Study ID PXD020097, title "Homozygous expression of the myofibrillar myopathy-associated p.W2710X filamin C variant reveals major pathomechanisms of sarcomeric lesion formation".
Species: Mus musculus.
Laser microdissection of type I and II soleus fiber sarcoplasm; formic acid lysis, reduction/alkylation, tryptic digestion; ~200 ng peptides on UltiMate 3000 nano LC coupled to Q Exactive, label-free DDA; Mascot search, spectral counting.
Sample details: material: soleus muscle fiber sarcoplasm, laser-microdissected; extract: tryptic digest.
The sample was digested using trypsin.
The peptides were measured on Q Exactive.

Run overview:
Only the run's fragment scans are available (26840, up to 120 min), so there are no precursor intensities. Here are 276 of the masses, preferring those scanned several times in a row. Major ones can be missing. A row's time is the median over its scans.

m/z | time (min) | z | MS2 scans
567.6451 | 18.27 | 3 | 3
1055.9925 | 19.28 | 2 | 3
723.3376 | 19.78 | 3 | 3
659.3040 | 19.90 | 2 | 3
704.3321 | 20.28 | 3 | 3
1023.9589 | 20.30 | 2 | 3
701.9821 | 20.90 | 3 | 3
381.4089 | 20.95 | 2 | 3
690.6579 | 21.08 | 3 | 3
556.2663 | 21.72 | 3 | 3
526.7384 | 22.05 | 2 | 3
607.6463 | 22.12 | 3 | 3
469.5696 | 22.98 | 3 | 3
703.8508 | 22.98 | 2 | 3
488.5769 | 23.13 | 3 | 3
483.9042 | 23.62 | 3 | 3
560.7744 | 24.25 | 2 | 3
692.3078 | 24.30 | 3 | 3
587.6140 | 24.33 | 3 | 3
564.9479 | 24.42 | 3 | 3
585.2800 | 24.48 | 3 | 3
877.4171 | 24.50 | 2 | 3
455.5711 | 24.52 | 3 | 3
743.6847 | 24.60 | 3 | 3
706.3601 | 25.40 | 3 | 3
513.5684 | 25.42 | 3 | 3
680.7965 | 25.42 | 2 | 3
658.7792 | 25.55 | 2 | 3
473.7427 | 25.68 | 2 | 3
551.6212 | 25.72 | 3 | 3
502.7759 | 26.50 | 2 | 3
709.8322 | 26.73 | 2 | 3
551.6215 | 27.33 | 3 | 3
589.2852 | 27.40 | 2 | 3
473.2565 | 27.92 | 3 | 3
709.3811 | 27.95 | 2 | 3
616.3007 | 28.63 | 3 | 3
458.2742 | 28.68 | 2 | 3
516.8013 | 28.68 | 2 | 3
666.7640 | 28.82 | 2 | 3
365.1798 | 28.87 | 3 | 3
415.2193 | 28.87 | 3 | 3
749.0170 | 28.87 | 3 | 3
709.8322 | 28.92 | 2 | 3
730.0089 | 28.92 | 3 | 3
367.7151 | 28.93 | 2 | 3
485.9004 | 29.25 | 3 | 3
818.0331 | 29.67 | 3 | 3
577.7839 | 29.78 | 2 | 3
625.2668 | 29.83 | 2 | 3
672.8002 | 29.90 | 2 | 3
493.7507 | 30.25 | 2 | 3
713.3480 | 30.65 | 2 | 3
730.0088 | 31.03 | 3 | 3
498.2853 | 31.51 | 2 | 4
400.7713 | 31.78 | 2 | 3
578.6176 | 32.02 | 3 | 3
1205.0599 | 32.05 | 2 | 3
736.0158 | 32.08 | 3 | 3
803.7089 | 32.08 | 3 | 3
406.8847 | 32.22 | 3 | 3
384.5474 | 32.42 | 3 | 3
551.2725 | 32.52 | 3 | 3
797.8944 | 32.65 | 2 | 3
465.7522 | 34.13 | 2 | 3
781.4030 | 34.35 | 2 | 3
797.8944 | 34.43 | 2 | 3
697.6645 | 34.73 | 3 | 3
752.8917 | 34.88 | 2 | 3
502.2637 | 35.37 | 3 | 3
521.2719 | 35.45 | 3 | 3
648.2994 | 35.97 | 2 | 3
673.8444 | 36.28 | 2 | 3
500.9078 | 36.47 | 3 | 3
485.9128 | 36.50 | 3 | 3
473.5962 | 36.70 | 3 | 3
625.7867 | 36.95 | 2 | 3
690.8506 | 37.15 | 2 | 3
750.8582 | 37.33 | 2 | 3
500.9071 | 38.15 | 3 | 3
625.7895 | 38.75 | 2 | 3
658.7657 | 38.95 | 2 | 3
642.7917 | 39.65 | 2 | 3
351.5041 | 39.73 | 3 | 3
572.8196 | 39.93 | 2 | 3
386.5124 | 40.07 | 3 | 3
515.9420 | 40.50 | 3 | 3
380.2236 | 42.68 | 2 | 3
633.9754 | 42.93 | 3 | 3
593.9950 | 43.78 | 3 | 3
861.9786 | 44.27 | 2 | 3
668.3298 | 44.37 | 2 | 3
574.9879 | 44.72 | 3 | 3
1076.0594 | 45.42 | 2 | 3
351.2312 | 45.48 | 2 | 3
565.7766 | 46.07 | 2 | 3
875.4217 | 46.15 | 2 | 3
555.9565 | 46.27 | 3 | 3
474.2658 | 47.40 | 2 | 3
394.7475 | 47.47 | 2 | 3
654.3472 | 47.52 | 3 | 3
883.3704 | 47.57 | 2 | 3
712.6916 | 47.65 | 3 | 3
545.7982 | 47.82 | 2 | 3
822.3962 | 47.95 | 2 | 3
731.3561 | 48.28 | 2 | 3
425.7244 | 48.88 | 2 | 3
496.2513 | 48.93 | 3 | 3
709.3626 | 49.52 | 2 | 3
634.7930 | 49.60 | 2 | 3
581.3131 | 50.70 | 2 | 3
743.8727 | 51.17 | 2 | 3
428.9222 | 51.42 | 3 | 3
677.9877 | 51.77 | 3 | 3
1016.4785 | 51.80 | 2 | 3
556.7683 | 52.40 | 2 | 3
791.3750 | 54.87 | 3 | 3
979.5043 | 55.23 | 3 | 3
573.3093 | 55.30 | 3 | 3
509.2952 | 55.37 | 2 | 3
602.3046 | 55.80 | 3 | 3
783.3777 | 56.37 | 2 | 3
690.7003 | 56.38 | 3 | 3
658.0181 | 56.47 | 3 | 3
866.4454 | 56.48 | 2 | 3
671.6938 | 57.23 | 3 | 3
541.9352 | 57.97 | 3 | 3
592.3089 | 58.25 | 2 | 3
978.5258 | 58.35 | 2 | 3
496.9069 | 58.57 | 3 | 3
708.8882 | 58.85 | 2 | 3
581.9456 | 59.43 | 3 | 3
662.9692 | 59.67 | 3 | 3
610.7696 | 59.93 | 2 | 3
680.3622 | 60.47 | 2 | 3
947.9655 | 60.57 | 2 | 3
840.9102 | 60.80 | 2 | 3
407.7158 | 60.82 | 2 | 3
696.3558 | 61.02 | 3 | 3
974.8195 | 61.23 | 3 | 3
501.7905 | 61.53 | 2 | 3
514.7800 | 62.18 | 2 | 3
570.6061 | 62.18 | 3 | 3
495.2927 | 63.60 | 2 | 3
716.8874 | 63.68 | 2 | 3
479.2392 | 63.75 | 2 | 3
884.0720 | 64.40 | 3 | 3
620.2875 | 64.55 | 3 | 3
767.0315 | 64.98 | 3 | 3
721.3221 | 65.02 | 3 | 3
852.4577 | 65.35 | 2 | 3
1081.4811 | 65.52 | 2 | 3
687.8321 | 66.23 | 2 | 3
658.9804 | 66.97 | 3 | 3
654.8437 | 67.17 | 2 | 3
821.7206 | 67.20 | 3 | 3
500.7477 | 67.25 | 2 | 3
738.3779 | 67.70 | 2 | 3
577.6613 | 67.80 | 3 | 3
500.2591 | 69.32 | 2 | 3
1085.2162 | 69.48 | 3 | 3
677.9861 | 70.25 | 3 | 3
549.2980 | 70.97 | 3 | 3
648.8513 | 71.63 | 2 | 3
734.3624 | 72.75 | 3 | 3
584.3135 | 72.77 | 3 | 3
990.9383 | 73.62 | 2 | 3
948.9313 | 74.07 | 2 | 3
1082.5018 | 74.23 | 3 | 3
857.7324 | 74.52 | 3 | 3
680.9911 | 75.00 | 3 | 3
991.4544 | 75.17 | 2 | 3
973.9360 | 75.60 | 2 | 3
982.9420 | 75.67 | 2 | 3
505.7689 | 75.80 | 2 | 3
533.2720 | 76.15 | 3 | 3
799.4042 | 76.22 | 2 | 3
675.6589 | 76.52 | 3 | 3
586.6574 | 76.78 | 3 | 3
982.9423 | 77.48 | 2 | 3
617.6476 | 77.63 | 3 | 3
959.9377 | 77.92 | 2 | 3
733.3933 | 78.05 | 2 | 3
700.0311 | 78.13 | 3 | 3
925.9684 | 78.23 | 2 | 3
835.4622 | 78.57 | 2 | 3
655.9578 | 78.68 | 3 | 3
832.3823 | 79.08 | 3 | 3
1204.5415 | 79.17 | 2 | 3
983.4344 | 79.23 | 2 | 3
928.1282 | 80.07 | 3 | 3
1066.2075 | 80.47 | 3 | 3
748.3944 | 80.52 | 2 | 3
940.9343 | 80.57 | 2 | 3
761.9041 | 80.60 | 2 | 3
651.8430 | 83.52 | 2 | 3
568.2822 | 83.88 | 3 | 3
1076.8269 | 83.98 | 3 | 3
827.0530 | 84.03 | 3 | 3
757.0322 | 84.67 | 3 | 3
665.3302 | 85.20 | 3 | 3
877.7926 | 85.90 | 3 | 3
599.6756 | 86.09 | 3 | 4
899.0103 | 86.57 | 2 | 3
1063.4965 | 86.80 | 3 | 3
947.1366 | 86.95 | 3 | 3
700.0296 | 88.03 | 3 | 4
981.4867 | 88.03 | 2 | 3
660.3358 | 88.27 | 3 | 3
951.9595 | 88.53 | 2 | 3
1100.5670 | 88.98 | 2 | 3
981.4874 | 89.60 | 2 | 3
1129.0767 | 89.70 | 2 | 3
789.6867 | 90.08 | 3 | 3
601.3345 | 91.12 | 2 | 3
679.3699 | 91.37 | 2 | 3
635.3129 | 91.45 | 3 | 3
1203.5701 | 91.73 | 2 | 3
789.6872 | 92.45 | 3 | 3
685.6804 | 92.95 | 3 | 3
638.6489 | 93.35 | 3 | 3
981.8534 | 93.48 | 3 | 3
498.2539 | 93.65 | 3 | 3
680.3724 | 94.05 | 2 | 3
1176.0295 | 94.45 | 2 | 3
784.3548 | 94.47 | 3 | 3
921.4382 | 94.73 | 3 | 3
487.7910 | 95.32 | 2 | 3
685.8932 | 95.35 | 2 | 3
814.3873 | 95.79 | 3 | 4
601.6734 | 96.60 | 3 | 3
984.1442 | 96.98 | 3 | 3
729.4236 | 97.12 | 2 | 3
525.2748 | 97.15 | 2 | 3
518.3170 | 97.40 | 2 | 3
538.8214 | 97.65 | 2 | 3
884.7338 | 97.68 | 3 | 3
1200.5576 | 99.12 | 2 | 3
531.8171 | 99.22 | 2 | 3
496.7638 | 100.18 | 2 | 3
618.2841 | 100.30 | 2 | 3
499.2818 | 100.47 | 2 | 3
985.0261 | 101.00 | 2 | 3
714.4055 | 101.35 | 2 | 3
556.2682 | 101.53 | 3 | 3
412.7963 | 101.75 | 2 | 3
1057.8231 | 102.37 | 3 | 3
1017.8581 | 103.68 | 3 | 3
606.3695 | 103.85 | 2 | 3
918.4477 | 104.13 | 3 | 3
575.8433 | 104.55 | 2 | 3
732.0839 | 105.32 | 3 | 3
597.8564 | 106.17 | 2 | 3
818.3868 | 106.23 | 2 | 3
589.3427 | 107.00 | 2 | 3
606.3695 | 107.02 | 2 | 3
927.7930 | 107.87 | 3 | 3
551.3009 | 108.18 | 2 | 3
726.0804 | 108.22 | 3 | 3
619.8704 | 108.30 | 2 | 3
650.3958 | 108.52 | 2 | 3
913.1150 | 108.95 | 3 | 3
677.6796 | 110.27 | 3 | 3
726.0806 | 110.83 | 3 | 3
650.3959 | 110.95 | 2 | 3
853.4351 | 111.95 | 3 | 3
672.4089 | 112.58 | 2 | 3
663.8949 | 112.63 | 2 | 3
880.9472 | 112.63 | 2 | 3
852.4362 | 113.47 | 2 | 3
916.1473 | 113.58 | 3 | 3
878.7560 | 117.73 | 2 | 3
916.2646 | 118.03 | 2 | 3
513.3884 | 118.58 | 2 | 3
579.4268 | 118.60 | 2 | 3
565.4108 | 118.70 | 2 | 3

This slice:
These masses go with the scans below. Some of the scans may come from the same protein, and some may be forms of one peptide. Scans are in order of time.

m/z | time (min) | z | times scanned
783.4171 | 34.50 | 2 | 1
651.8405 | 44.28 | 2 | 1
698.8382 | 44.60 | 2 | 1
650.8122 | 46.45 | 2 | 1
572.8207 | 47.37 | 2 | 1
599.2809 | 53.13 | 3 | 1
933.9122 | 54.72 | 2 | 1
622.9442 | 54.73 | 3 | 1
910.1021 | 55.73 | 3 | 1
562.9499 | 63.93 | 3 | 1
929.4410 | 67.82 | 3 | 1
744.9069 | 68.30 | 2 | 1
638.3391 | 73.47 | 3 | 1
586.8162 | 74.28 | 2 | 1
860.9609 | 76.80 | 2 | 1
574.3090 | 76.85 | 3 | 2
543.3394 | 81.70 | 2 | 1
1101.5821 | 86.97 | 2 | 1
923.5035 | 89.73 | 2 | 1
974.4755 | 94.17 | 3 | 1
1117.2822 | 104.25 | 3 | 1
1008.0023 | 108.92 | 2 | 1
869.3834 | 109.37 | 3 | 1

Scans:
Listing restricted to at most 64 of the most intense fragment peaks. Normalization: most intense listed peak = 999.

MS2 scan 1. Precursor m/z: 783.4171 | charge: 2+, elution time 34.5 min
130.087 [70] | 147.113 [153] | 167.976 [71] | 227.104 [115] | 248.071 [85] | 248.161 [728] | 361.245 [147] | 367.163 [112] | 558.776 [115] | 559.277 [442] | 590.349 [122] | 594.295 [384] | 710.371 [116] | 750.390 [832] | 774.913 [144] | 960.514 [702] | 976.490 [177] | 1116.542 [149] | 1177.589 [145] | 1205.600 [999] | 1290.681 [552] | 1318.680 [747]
Leading candidate: (+57.02)-RPGPPSTPEASAITK
ID confidence: outside chance
Next best: nothing close
Source protein: Titin (Ttn, A2ASS6), if the peptide is right
Labelled peaks:
147.113	y1
248.161	y2
361.245	y3
590.349	y6
750.390	b7
976.490	b9
1205.600	b12
1318.680	b13
710.371	b14++
130.087	y1-NH3
1116.542	b11-H2O
558.776	b11-H2O++
559.277	b11-NH3++
594.295	b12-H2O++
1290.681	a13
774.913	prec-NH3++
227.104	internal-PE

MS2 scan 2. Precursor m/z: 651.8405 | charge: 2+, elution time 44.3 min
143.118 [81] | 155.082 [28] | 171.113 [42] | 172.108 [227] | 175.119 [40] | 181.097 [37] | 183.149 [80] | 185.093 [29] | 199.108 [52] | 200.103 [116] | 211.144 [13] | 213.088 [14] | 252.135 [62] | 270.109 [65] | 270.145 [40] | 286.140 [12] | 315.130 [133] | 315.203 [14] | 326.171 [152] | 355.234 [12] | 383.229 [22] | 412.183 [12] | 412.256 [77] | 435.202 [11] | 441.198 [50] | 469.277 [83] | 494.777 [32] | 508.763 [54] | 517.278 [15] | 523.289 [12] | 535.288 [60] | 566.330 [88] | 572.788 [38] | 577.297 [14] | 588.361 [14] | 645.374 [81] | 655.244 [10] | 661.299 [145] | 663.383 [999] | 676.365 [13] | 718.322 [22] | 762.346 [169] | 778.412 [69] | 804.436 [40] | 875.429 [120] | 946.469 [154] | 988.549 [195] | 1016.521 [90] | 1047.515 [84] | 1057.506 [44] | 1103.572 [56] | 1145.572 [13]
Leading candidate: (+57.02)-AADPIDPPGPPAK
ID confidence: favoured
Next best: nothing close
Source protein: Titin (Ttn, A2ASS6), if the peptide is right
Labelled peaks:
315.203	y3
412.256	y4
469.277	y5
566.330	y6
663.383	y7
778.412	y8
988.549	y10
494.777	y10++
1103.572	y11
200.103	b2
315.130	b3
412.183	b4
172.108	a2
155.082	internal-PG
183.149	internal-PI-CO
185.093	internal-DP-CO
211.144	internal-PI
213.088	internal-DP
252.135	internal-PPG
326.171	internal-DPI
441.198	internal-DPID
517.278	internal-PPGPPA
577.297	internal-PIDPPG

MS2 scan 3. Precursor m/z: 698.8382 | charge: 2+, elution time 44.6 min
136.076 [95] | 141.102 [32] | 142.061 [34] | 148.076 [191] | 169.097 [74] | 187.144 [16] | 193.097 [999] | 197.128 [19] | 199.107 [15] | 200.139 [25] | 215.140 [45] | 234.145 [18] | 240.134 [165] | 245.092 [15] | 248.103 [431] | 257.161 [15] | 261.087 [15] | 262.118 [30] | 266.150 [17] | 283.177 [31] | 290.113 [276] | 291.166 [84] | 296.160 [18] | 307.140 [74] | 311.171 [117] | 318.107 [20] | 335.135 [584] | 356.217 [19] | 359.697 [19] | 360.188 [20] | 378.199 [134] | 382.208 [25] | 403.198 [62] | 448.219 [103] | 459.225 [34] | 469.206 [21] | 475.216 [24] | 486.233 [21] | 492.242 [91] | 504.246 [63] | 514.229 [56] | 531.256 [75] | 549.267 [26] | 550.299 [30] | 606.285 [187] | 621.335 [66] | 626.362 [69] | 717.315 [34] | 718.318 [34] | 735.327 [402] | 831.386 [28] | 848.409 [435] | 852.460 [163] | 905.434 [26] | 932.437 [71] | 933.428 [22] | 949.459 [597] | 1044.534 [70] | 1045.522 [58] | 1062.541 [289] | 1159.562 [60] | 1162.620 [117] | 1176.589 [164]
Leading candidate: (+57.02)-YNLTLENNSGSK
ID confidence: favoured
Next best: nothing close
Source protein: Titin (Ttn, A2ASS6), if the peptide is right
Labelled peaks:
234.145	y2
291.166	y3
378.199	y4
492.242	y5
606.285	y6
735.327	y7
848.409	y8
949.459	y9
1062.541	y10
1176.589	y11
335.135	b2
448.219	b3
549.267	b4
905.434	b7
360.188	y4-H2O
475.216	y5-NH3
717.315	y7-H2O
831.386	y8-NH3
932.437	y9-NH3
1044.534	y10-H2O
1045.522	y10-NH3
1159.562	y11-NH3
318.107	b2-NH3
531.256	b4-H2O
193.097	a1
307.140	a2
187.144	internal-LT-CO
197.128	internal-LT-H2O
215.140	internal-LT
136.076	imm(Y)

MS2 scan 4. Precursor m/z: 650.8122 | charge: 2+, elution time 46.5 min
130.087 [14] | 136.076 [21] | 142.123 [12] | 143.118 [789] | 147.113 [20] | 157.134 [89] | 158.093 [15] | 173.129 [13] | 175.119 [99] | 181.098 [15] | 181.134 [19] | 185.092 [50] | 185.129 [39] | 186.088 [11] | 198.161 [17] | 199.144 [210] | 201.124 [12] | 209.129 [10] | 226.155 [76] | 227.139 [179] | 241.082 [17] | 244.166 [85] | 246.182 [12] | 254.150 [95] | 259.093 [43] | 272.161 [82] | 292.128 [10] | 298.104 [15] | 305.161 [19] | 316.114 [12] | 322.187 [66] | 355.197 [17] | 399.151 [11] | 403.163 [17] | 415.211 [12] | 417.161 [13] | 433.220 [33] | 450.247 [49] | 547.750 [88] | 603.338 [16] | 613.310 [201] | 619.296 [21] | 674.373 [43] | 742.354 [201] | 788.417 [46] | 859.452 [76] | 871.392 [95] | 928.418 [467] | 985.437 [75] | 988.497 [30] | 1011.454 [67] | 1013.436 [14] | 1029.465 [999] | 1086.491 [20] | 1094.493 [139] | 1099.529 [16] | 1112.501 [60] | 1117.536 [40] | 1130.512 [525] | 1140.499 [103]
Leading candidate: none found

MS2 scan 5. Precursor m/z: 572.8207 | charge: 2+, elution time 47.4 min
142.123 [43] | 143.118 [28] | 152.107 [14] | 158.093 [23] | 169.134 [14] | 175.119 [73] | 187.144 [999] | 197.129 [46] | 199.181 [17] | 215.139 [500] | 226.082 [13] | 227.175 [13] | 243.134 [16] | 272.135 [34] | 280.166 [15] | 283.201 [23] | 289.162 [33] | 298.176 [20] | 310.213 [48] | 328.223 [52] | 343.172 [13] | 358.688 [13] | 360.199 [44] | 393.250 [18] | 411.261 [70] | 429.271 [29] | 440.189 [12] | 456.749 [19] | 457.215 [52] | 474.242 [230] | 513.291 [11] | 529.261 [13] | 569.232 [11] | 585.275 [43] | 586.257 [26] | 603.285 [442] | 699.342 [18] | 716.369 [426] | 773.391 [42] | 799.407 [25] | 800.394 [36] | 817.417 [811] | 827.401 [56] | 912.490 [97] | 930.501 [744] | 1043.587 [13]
Leading candidate: TLLTIENANR
ID confidence: secure
Next best: nothing close
Source protein: Titin (Ttn, A2ASS6)
Labelled peaks:
175.119	y1
289.162	y2
360.199	y3
474.242	y4
603.285	y5
716.369	y6
358.688	y6++
817.417	y7
930.501	y8
1043.587	y9
215.139	b2
328.223	b3
429.271	b4
158.093	y1-NH3
272.135	y2-NH3
343.172	y3-NH3
457.215	y4-NH3
585.275	y5-H2O
586.257	y5-NH3
699.342	y6-NH3
799.407	y7-H2O
800.394	y7-NH3
912.490	y8-H2O
456.749	y8-H2O++
513.291	y9-H2O++
197.129	b2-H2O
310.213	b3-H2O
411.261	b4-H2O
187.144	a2
199.181	internal-LL-CO
227.175	internal-LL
243.134	internal-IE

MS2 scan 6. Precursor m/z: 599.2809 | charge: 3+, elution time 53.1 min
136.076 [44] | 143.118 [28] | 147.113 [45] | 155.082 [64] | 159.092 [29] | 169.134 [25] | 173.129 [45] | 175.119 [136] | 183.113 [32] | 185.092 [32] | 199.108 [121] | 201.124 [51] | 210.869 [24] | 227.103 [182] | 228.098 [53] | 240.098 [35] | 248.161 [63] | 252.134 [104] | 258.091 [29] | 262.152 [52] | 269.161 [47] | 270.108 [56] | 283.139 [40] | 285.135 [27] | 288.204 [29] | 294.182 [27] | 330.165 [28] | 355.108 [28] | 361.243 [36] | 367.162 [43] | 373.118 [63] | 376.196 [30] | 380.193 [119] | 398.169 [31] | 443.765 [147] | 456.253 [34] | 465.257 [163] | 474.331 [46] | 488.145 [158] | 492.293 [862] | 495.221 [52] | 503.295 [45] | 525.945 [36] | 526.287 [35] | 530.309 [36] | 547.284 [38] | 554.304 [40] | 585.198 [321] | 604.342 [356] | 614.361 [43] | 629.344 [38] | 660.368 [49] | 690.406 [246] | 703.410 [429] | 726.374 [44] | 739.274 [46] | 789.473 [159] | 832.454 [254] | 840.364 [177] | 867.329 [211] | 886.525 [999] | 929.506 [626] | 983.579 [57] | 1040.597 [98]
Leading candidate: DPC(+57.02)DPPGQPEVTNITR
ID confidence: secure
Next best: nothing close
Source protein: Titin (Ttn, A2ASS6)
Labelled peaks:
175.119	y1
503.295	y4
604.342	y5
703.410	y6
832.454	y7
929.506	y8
465.257	y8++
373.118	b3
488.145	b4
585.198	b5
739.274	b7
867.329	b8
456.253	y8-H2O++
355.108	b3-H2O
185.092	a2
252.134	internal-PPG
283.139	internal-PGQ
330.165	internal-EVT
367.162	internal-DPPG
380.193	internal-PPGQ

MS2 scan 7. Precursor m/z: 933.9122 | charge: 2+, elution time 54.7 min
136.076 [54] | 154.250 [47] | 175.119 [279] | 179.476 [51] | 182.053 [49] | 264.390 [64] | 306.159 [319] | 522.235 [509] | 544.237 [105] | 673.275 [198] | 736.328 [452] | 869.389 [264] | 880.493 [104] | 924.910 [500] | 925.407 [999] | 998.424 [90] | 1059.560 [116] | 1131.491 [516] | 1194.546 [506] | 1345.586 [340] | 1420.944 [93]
Leading candidate: EREEEPVFDVDSEMR
ID confidence: secure
Next best: nothing close
Source protein: Titin (Ttn, A2ASS6)
Labelled peaks:
175.119	y1
306.159	y2
522.235	y4
736.328	y6
998.424	y8
1194.546	y10
544.237	b4
673.275	b5
1131.491	b9
1345.586	b11
924.910	prec-H2O++
925.407	prec-H2O++ 13C

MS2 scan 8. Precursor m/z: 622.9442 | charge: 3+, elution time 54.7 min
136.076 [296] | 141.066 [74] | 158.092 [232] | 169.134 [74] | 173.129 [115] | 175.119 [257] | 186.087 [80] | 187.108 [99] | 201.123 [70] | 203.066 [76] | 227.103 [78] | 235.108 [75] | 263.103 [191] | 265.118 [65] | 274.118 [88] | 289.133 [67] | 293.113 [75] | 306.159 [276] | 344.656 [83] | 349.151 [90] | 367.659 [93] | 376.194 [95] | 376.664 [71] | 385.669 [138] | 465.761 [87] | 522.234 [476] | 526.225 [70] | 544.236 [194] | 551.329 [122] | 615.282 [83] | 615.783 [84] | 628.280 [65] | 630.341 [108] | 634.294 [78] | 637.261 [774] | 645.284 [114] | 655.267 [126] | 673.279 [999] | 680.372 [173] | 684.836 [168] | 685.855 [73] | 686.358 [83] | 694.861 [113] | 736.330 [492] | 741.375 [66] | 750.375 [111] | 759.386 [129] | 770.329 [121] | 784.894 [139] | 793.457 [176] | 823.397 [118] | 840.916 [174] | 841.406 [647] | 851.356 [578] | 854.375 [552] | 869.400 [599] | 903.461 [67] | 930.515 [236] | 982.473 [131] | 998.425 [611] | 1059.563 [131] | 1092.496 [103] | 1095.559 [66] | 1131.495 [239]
The same neutral mass as scan 7, in a different charge state and at about the same time. The peaks in common include that scan's b4, b5, b9, y1, y2, y4, y6 and y8.
Leading candidate: EREEEPVFDVDSEMR
ID confidence: secure
Next best: nothing close
Source protein: Titin (Ttn, A2ASS6)
Labelled peaks:
175.119	y1
306.159	y2
522.234	y4
637.261	y5
736.330	y6
851.356	y7
998.425	y8
544.236	b4
673.279	b5
770.329	b6
385.669	b6++
869.400	b7
1131.495	b9
615.783	b10++
158.092	y1-NH3
289.133	y2-NH3
526.225	b4-H2O
655.267	b5-H2O
376.664	b6-H2O++
645.284	a5
841.406	a7
203.066	internal-DS
227.103	internal-EP
235.108	internal-FD-CO
263.103	internal-FD
Likely interfering peptide: NAYEESLEHLETFKR (3+), giving b2 186.087, b3 349.151, y4 551.329, y5 680.372, y6 793.457, y7 930.515, y8 1059.563

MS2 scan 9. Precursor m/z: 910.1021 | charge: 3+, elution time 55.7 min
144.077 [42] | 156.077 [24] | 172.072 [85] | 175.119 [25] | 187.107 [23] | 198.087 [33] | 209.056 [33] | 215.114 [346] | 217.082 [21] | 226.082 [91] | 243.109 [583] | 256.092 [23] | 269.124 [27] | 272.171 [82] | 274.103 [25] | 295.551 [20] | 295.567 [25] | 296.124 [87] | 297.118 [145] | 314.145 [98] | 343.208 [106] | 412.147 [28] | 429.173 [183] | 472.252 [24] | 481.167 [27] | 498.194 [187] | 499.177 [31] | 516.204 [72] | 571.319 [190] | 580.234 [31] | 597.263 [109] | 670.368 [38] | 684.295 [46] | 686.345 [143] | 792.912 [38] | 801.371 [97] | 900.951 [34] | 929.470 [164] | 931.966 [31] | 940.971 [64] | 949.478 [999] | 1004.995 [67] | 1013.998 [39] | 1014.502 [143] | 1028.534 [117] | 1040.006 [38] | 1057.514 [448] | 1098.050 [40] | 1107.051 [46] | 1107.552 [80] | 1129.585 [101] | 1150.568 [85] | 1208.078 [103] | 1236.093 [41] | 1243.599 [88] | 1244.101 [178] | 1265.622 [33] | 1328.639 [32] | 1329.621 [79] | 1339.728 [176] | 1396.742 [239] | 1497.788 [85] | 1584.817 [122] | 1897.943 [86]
Leading candidate: (+57.02)-NAADSVSEPSESTGPITVKDDVEAPR
ID confidence: probable
Next best: nothing close
Source protein: Titin (Ttn, A2ASS6)
Labelled peaks:
175.119	y1
272.171	y2
343.208	y3
472.252	y4
571.319	y5
686.345	y6
801.371	y7
929.470	y8
1028.534	y9
1129.585	y10
1339.728	y12
670.368	y12++
1396.742	y13
1497.788	y14
1584.817	y15
792.912	y15++
900.951	y17++
1897.943	y18
949.478	y18++
1013.998	y19++
1057.514	y20++
1107.051	y21++
1150.568	y22++
1208.078	y23++
1243.599	y24++
172.072	b1
243.109	b2
314.145	b3
429.173	b4
516.204	b5
940.971	y18-NH3++
1004.995	y19-H2O++
1098.050	y21-H2O++
226.082	b2-NH3
297.118	b3-NH3
412.147	b4-NH3
498.194	b5-H2O
499.177	b5-NH3
597.263	b6-H2O
684.295	b7-H2O
144.077	a1
215.114	a2
187.107	internal-SV
217.082	internal-SE
256.092	internal-ADS-H2O
274.103	internal-ADS
1107.552	y21++ 13C
1244.101	y24++ 13C

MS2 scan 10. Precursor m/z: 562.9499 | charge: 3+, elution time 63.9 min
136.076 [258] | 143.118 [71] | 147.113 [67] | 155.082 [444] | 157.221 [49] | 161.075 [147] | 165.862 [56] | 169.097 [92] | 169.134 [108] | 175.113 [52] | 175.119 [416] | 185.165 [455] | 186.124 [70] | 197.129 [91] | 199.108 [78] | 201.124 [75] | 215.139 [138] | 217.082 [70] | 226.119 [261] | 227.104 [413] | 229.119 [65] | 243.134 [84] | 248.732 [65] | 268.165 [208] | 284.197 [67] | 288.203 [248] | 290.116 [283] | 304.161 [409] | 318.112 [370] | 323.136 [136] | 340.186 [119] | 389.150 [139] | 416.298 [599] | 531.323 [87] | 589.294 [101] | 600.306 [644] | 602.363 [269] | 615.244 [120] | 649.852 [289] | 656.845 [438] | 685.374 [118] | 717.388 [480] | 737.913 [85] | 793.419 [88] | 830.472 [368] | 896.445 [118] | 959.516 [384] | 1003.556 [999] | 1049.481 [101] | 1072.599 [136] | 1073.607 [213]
Leading candidate: (+57.02)-MEAPEIELDADLRK
ID confidence: favoured
Next best: M(+57.02)EAPEIELDADLRK, outside chance
Source protein: Titin (Ttn, A2ASS6), if the peptide is right
Labelled peaks under the best match:
147.113	y1
416.298	y3
531.323	y4
602.363	y5
717.388	y6
830.472	y7
959.516	y8
1072.599	y9
649.852	y11++
685.374	y12++
318.112	b2
389.150	b3
615.244	b5
161.075	a1
290.116	a2
340.186	internal-PEI

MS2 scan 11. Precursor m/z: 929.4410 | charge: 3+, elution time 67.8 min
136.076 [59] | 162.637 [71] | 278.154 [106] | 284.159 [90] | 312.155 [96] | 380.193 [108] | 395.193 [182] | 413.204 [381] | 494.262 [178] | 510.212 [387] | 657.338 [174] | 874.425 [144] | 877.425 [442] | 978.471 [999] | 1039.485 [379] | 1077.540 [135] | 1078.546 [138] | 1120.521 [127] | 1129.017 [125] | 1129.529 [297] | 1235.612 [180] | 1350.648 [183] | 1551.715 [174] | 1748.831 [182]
Leading candidate: ESITVGWHEPVSN(+0.98)GGSAVTGYHLEMK
ID confidence: favoured
Next best: nothing close
Source protein: Titin (Ttn, A2ASS6), if the peptide is right
Labelled peaks:
278.154	y2
657.338	y5
877.425	y7
978.471	y8
1077.540	y9
874.425	y17++
1129.017	y21++
1039.485	b9
1235.612	b11
1551.715	b15
1120.521	y21-NH3++
312.155	b3-H2O
413.204	b4-H2O
284.159	internal-PVS
380.193	internal-HLE
510.212	internal-GWHE
136.076	imm(Y)
1078.546	y9 13C

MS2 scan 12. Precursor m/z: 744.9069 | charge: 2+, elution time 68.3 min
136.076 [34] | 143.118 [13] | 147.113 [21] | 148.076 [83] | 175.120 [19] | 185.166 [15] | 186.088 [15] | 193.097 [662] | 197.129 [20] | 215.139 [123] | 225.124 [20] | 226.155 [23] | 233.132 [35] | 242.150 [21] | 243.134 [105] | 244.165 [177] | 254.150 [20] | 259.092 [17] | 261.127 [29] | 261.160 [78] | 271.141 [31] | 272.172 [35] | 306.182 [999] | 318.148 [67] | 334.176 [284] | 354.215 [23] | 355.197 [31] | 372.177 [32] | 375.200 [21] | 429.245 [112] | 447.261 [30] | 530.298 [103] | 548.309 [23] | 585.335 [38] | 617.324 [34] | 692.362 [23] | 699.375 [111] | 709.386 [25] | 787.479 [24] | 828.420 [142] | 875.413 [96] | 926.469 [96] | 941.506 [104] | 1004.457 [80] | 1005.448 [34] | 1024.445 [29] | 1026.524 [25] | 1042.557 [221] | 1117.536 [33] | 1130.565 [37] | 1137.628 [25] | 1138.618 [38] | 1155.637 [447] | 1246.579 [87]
Leading candidate: (+57.02)-YILTIENGVGQPK
ID confidence: uncertain
Next best: nothing close
Source protein: Titin (Ttn, A2ASS6), if the peptide is right
Labelled peaks:
147.113	y1
244.165	y2
429.245	y4
585.335	y6
699.375	y7
828.420	y8
941.506	y9
1042.557	y10
1155.637	y11
334.176	b2
447.261	b3
548.309	b4
226.155	y2-H2O
354.215	y3-H2O
355.197	y3-NH3
1137.628	y11-H2O
1138.618	y11-NH3
530.298	b4-H2O
193.097	a1
306.182	a2
186.088	internal-GQ
197.129	internal-LT-H2O
215.139	internal-LT
225.124	internal-IE-H2O
243.134	internal-IE
271.141	internal-NGV
136.076	imm(Y)

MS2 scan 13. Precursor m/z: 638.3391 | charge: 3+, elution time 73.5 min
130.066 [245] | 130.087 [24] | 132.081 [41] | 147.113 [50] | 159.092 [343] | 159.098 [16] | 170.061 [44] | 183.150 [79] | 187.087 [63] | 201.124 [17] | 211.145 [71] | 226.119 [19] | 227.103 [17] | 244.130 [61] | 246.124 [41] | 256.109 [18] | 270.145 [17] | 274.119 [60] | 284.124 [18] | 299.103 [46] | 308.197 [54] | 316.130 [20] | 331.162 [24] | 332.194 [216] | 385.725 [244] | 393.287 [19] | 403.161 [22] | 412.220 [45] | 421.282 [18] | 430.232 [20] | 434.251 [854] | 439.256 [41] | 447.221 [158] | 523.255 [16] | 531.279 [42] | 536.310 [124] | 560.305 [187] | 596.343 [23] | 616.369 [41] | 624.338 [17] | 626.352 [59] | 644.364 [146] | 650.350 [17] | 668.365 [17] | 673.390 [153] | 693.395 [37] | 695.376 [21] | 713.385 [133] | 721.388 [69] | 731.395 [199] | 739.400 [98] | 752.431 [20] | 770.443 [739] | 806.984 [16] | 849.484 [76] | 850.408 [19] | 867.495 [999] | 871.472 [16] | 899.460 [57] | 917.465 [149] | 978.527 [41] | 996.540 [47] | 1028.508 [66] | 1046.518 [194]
Leading candidate: KDSVTLSWEPPLIDGGAK
ID confidence: secure
Next best: nothing close
Source protein: Titin (Ttn, A2ASS6)
Labelled peaks:
147.113	y1
332.194	y4
447.221	y5
560.305	y6
673.390	y7
770.443	y8
385.725	y8++
867.495	y9
434.251	y9++
996.540	y10
244.130	b2
331.162	b3
430.232	b4
531.279	b5
644.364	b6
731.395	b7
1046.518	b9
130.087	y1-NH3
201.124	y2-NH3
752.431	y8-H2O
849.484	y9-H2O
978.527	y10-H2O
226.119	b2-H2O
227.103	b2-NH3
412.220	b4-H2O
626.352	b6-H2O
713.385	b7-H2O
899.460	b8-H2O
1028.508	b9-H2O
616.369	a6
183.150	internal-PL-CO
211.145	internal-PL
246.124	internal-SW-CO
256.109	internal-SW-H2O
274.119	internal-SW
308.197	internal-PPL
316.130	internal-WE
403.161	internal-SWE
421.282	internal-PPLI
439.256	internal-PLID
536.310	internal-PPLID
159.092	imm(W)

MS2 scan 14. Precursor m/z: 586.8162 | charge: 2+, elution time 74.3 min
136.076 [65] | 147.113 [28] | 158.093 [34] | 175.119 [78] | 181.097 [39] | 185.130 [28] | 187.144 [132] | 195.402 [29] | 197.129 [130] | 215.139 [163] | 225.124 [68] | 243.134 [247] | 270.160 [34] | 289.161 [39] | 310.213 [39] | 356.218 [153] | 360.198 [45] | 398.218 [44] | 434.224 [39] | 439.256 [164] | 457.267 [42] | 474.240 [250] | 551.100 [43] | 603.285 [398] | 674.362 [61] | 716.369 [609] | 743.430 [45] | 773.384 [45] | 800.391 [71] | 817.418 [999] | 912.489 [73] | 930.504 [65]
Compared with scan 5, the neutral mass is about 27.99 Da heavier. The peaks in common include that scan's y1, y2, y3, y4, y5, y6, y7 and y8. Shifted by that mass: that scan's b2 to 243.134, b3 to 356.218, b4 to 457.267.
Leading candidate: (+27.99)-TLLTIENANR
ID confidence: probable
Next best: nothing close
Source protein: Titin (Ttn, A2ASS6)
Labelled peaks:
175.119	y1
289.161	y2
360.198	y3
474.240	y4
603.285	y5
716.369	y6
817.418	y7
930.504	y8
243.134	b2
356.218	b3
457.267	b4
158.093	y1-NH3
800.391	y7-NH3
912.489	y8-H2O
225.124	b2-H2O
439.256	b4-H2O
215.139	a2

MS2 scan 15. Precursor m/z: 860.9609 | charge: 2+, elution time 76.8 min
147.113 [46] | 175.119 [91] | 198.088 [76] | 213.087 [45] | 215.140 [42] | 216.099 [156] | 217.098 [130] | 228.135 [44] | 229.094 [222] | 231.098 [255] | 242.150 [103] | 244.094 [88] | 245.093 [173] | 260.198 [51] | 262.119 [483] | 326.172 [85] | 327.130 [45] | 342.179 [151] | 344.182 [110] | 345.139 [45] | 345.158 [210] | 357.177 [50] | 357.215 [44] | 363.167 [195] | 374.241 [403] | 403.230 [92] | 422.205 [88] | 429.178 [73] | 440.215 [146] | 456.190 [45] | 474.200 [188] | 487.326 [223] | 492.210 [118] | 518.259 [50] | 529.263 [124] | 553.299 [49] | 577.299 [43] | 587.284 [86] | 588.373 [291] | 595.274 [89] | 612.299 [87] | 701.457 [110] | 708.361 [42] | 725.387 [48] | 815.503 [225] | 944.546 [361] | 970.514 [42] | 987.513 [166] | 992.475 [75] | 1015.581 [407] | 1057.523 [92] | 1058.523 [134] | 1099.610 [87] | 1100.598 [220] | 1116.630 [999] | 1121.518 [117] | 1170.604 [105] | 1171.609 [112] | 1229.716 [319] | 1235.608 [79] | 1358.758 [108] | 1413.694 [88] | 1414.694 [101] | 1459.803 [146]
Leading candidate: FNTEITAENLTINLK
ID confidence: secure
Next best: nothing close
Source protein: Titin (Ttn, A2ASS6)
Labelled peaks:
147.113	y1
260.198	y2
374.241	y3
487.326	y4
588.373	y5
701.457	y6
815.503	y7
944.546	y8
1015.581	y9
1116.630	y10
1229.716	y11
1358.758	y12
1459.803	y13
262.119	b2
363.167	b3
492.210	b4
357.215	y3-NH3
1099.610	y10-NH3
245.093	b2-NH3
345.158	b3-H2O
474.200	b4-H2O
587.284	b5-H2O
198.088	internal-NT-H2O
213.087	internal-TE-H2O
215.140	internal-IT
216.099	internal-NT
228.135	internal-NL
231.098	internal-TE
244.094	internal-EN
326.172	internal-TEI-H2O
327.130	internal-NTE-H2O
344.182	internal-TEI
345.139	internal-NTE
357.177	internal-ENL
Likely interfering peptide: LQNEIEDLM(+15.99)VDVER (2+), giving y1 175.119, b2 242.150, y3 403.230, y4 518.259, y8 992.475, y9 1121.518

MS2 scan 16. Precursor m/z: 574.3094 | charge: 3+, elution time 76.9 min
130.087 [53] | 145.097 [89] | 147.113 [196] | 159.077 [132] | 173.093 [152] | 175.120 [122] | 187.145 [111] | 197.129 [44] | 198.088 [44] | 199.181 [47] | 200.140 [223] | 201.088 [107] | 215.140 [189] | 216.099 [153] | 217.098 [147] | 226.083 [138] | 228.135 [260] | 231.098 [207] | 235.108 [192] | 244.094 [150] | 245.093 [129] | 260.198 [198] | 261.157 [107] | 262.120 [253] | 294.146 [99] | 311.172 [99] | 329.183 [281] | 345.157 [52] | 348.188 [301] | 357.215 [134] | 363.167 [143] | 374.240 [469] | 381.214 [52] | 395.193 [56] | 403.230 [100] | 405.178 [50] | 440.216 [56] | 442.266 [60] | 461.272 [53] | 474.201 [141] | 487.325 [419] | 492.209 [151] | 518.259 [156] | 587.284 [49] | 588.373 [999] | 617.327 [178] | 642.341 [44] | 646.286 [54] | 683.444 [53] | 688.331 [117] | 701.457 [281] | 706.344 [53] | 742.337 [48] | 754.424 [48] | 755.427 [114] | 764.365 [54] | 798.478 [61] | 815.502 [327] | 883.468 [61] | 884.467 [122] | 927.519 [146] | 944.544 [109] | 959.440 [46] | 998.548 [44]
Same neutral mass as scan 15, in a different charge state and at about the same time. Recurring here: scan 15's y1, y2, y3, y4, y5, y6, y7 and y8.
Leading candidate: FNTEITAENLTINLK
ID confidence: secure
Next best: nothing close
Source protein: Titin (Ttn, A2ASS6)
Labelled peaks:
147.113	y1
260.198	y2
374.240	y3
487.325	y4
588.373	y5
701.457	y6
815.502	y7
944.544	y8
262.120	b2
363.167	b3
492.209	b4
706.344	b6
130.087	y1-NH3
357.215	y3-NH3
683.444	y6-H2O
798.478	y7-NH3
927.519	y8-NH3
998.548	y9-NH3
245.093	b2-NH3
345.157	b3-H2O
474.201	b4-H2O
587.284	b5-H2O
688.331	b6-H2O
145.097	internal-TA-CO
173.093	internal-TA
187.145	internal-IT-CO
197.129	internal-IT-H2O
198.088	internal-NT-H2O
200.140	internal-NL-CO
201.088	internal-AE
215.140	internal-IT
216.099	internal-NT
226.083	internal-EN-H2O
228.135	internal-NL
231.098	internal-TE
244.094	internal-EN
311.172	internal-NLT-H2O
329.183	internal-NLT
442.266	internal-NLTI

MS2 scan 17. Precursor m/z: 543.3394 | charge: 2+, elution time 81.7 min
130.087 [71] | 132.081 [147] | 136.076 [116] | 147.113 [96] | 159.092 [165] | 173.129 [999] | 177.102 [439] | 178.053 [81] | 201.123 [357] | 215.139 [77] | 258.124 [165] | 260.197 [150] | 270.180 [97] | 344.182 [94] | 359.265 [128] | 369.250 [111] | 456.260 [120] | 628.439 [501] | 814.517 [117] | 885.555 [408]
Leading candidate: SLAWLK(+27.99)VLK
ID confidence: probable
Next best: nothing close
Source protein: Titin (Ttn, A2ASS6)
Labelled peaks:
147.113	y1
260.197	y2
359.265	y3
628.439	y5
814.517	y6
885.555	y7
201.123	b2
130.087	y1-NH3
173.129	a2
258.124	internal-AW
270.180	internal-LK(+27.99)
369.250	internal-LK(+27.99)V
456.260	internal-WLK(+27.99)
159.092	imm(W)

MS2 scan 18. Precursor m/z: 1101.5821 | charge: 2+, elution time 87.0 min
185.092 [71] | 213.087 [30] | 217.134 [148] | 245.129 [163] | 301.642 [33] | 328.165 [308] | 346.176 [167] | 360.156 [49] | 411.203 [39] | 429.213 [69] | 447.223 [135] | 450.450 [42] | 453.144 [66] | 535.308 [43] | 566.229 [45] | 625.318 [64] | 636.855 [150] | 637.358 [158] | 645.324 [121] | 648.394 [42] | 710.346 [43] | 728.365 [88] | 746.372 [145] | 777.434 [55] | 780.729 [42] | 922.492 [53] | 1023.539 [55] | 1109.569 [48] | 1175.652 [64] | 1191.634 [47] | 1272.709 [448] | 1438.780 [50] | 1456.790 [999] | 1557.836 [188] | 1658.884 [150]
Leading candidate: ALDPFTTPSPPTSLEITSVTK
ID confidence: probable
Next best: nothing close
Source protein: Titin (Ttn, A2ASS6)
Labelled peaks:
535.308	y5
648.394	y6
777.434	y7
1175.652	y11
1272.709	y12
636.855	y12++
1456.790	y14
1557.836	y15
1658.884	y16
645.324	b6
746.372	b7
1438.780	y14-H2O
728.365	b7-H2O
185.092	internal-PS
213.087	internal-DP
217.134	internal-PF-CO
245.129	internal-PF
328.165	internal-PFT-H2O
346.176	internal-PFT
360.156	internal-DPF
447.223	internal-PFTT
625.318	internal-PPTSLE
637.358	y12++ 13C

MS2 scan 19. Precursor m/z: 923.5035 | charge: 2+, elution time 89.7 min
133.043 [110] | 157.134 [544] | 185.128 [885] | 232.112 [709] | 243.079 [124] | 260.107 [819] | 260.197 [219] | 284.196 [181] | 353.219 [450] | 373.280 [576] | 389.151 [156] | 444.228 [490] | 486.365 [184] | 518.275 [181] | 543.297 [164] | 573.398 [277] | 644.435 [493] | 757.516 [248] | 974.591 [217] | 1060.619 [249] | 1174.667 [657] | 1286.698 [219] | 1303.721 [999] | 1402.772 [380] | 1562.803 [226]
Leading candidate: ALVC(+57.02)VENSTDLASILIK
ID confidence: secure
Next best: nothing close
Source protein: Titin (Ttn, A2ASS6)
Labelled peaks:
260.197	y2
373.280	y3
486.365	y4
573.398	y5
644.435	y6
757.516	y7
1060.619	y10
1174.667	y11
1303.721	y12
1402.772	y13
1562.803	y14
185.128	b2
284.196	b3
444.228	b4
543.297	b5
157.134	a2
232.112	internal-VC(+57.02)-CO
260.107	internal-VC(+57.02)
389.151	internal-C(+57.02)VE
133.043	imm(C(cam))

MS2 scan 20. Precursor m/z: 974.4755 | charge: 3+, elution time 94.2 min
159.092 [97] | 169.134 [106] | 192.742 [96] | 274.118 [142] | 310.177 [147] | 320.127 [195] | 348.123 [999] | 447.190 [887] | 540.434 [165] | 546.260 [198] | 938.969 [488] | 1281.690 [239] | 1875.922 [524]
Leading candidate: (+27.99)-STMVVSWQVPVNDGGSQVIGYHLEYK
ID confidence: outside chance
Next best: nothing close
Source protein: Titin (Ttn, A2ASS6), if the peptide is right
Labelled peaks:
310.177	y2
1875.922	y17
348.123	b3
447.190	b4
546.260	b5
320.127	a3
274.118	internal-SW
159.092	imm(W)

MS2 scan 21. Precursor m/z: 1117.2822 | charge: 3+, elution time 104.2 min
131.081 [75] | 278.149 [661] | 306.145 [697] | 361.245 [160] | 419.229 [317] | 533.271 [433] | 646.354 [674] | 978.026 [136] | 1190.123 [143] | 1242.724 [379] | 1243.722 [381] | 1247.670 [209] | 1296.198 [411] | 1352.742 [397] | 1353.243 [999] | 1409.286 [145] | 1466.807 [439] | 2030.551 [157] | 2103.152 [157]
Leading candidate: (+57.02)-TFINIIVLDRPGPPTGPVAISDITEESVTLK
ID confidence: outside chance
Next best: nothing close
Source protein: Titin (Ttn, A2ASS6), if the peptide is right
Labelled peaks:
361.245	y3
1190.123	y23++
1296.198	y25++
1352.742	y26++
1409.286	y27++
306.145	b2
419.229	b3
533.271	b4
646.354	b5
1242.724	b10
131.081	a1
278.149	a2
1243.722	b10 13C
1353.243	y26++ 13C

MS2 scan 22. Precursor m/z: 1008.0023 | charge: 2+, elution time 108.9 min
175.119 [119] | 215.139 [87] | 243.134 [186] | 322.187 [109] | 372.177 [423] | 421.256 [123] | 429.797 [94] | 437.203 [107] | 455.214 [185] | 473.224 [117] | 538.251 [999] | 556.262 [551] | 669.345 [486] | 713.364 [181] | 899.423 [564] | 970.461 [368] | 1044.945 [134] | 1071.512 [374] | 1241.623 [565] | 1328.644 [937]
Leading candidate: (+27.99)-TLETTISGLTAGEEYVFR
ID confidence: probable
Next best: nothing close
Source protein: Titin (Ttn, A2ASS6)
Labelled peaks:
175.119	y1
322.187	y2
421.256	y3
713.364	y5
899.423	y7
970.461	y8
1071.512	y9
1241.623	y11
1328.644	y12
243.134	b2
372.177	b3
473.224	b4
455.214	b4-H2O
556.262	b5-H2O
669.345	b6-H2O
215.139	a2

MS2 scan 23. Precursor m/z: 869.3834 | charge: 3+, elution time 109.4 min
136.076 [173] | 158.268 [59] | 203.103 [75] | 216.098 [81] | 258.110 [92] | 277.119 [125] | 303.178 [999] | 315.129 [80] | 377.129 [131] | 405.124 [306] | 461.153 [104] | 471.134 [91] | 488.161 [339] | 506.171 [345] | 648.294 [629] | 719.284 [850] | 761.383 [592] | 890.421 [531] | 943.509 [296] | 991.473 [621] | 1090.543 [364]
Leading candidate: C(+57.02)N(-17.03)FTNVQETYFEVTELTEDQR
ID confidence: uncertain
Next best: nothing close
Source protein: Titin (Ttn, A2ASS6), if the peptide is right
Labelled peaks:
303.178	y2
648.294	y5
761.383	y6
890.421	y7
991.473	y8
1090.543	y9
405.124	b3
506.171	b4
719.284	b6
488.161	b4-H2O
377.129	a3
216.098	internal-TN
258.110	internal-QE
277.119	internal-FE
136.076	imm(Y)

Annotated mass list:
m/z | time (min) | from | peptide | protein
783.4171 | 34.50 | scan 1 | (+57.02)-RPGPPSTPEASAITK (only a guess) | Ttn, if the peptide is right
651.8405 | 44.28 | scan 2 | (+57.02)-AADPIDPPGPPAK (uncertain) | Ttn, if the peptide is right
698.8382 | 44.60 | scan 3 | (+57.02)-YNLTLENNSGSK (uncertain) | Ttn, if the peptide is right
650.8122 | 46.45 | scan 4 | unlabelled | -
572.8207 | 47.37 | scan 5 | TLLTIENANR | Ttn
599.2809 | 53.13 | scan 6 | DPC(+57.02)DPPGQPEVTNITR | Ttn
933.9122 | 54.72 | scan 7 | EREEEPVFDVDSEMR | Ttn
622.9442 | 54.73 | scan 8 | EREEEPVFDVDSEMR | Ttn
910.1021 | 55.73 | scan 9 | (+57.02)-NAADSVSEPSESTGPITVKDDVEAPR | Ttn
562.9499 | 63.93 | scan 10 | (+57.02)-MEAPEIELDADLRK (uncertain) | Ttn, if the peptide is right
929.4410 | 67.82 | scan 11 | ESITVGWHEPVSN(+0.98)GGSAVTGYHLEMK (uncertain) | Ttn, if the peptide is right
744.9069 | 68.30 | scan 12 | (+57.02)-YILTIENGVGQPK (uncertain) | Ttn, if the peptide is right
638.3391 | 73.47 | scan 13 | KDSVTLSWEPPLIDGGAK | Ttn
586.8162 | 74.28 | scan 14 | (+27.99)-TLLTIENANR | Ttn
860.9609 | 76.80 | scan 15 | FNTEITAENLTINLK | Ttn
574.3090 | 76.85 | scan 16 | FNTEITAENLTINLK | Ttn
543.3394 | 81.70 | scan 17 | SLAWLK(+27.99)VLK | Ttn
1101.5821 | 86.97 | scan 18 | ALDPFTTPSPPTSLEITSVTK | Ttn
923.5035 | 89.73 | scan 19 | ALVC(+57.02)VENSTDLASILIK | Ttn
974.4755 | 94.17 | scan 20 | (+27.99)-STMVVSWQVPVNDGGSQVIGYHLEYK (only a guess) | Ttn, if the peptide is right
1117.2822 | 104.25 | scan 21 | (+57.02)-TFINIIVLDRPGPPTGPVAISDITEESVTLK (only a guess) | Ttn, if the peptide is right
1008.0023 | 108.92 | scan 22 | (+27.99)-TLETTISGLTAGEEYVFR | Ttn
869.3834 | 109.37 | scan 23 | C(+57.02)N(-17.03)FTNVQETYFEVTELTEDQR (only a guess) | Ttn, if the peptide is right

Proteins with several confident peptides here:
- Scans 5, 6, 7, 8, 9, 13, 14, 15, 16, 17, 18, 19 and 22: 10 peptides of Titin (Ttn, A2ASS6). These scans cover residues 27001-27018, 27139-27156, 27472-27487, 27552-27577, 27765-27785, 27968-27982, 28029-28038, 28312-28326, 28706-28722 and 28898-28906 of its 35213 residues. Scans 1, 2, 3, 10, 11, 12, 20, 21 and 23 may belong here too.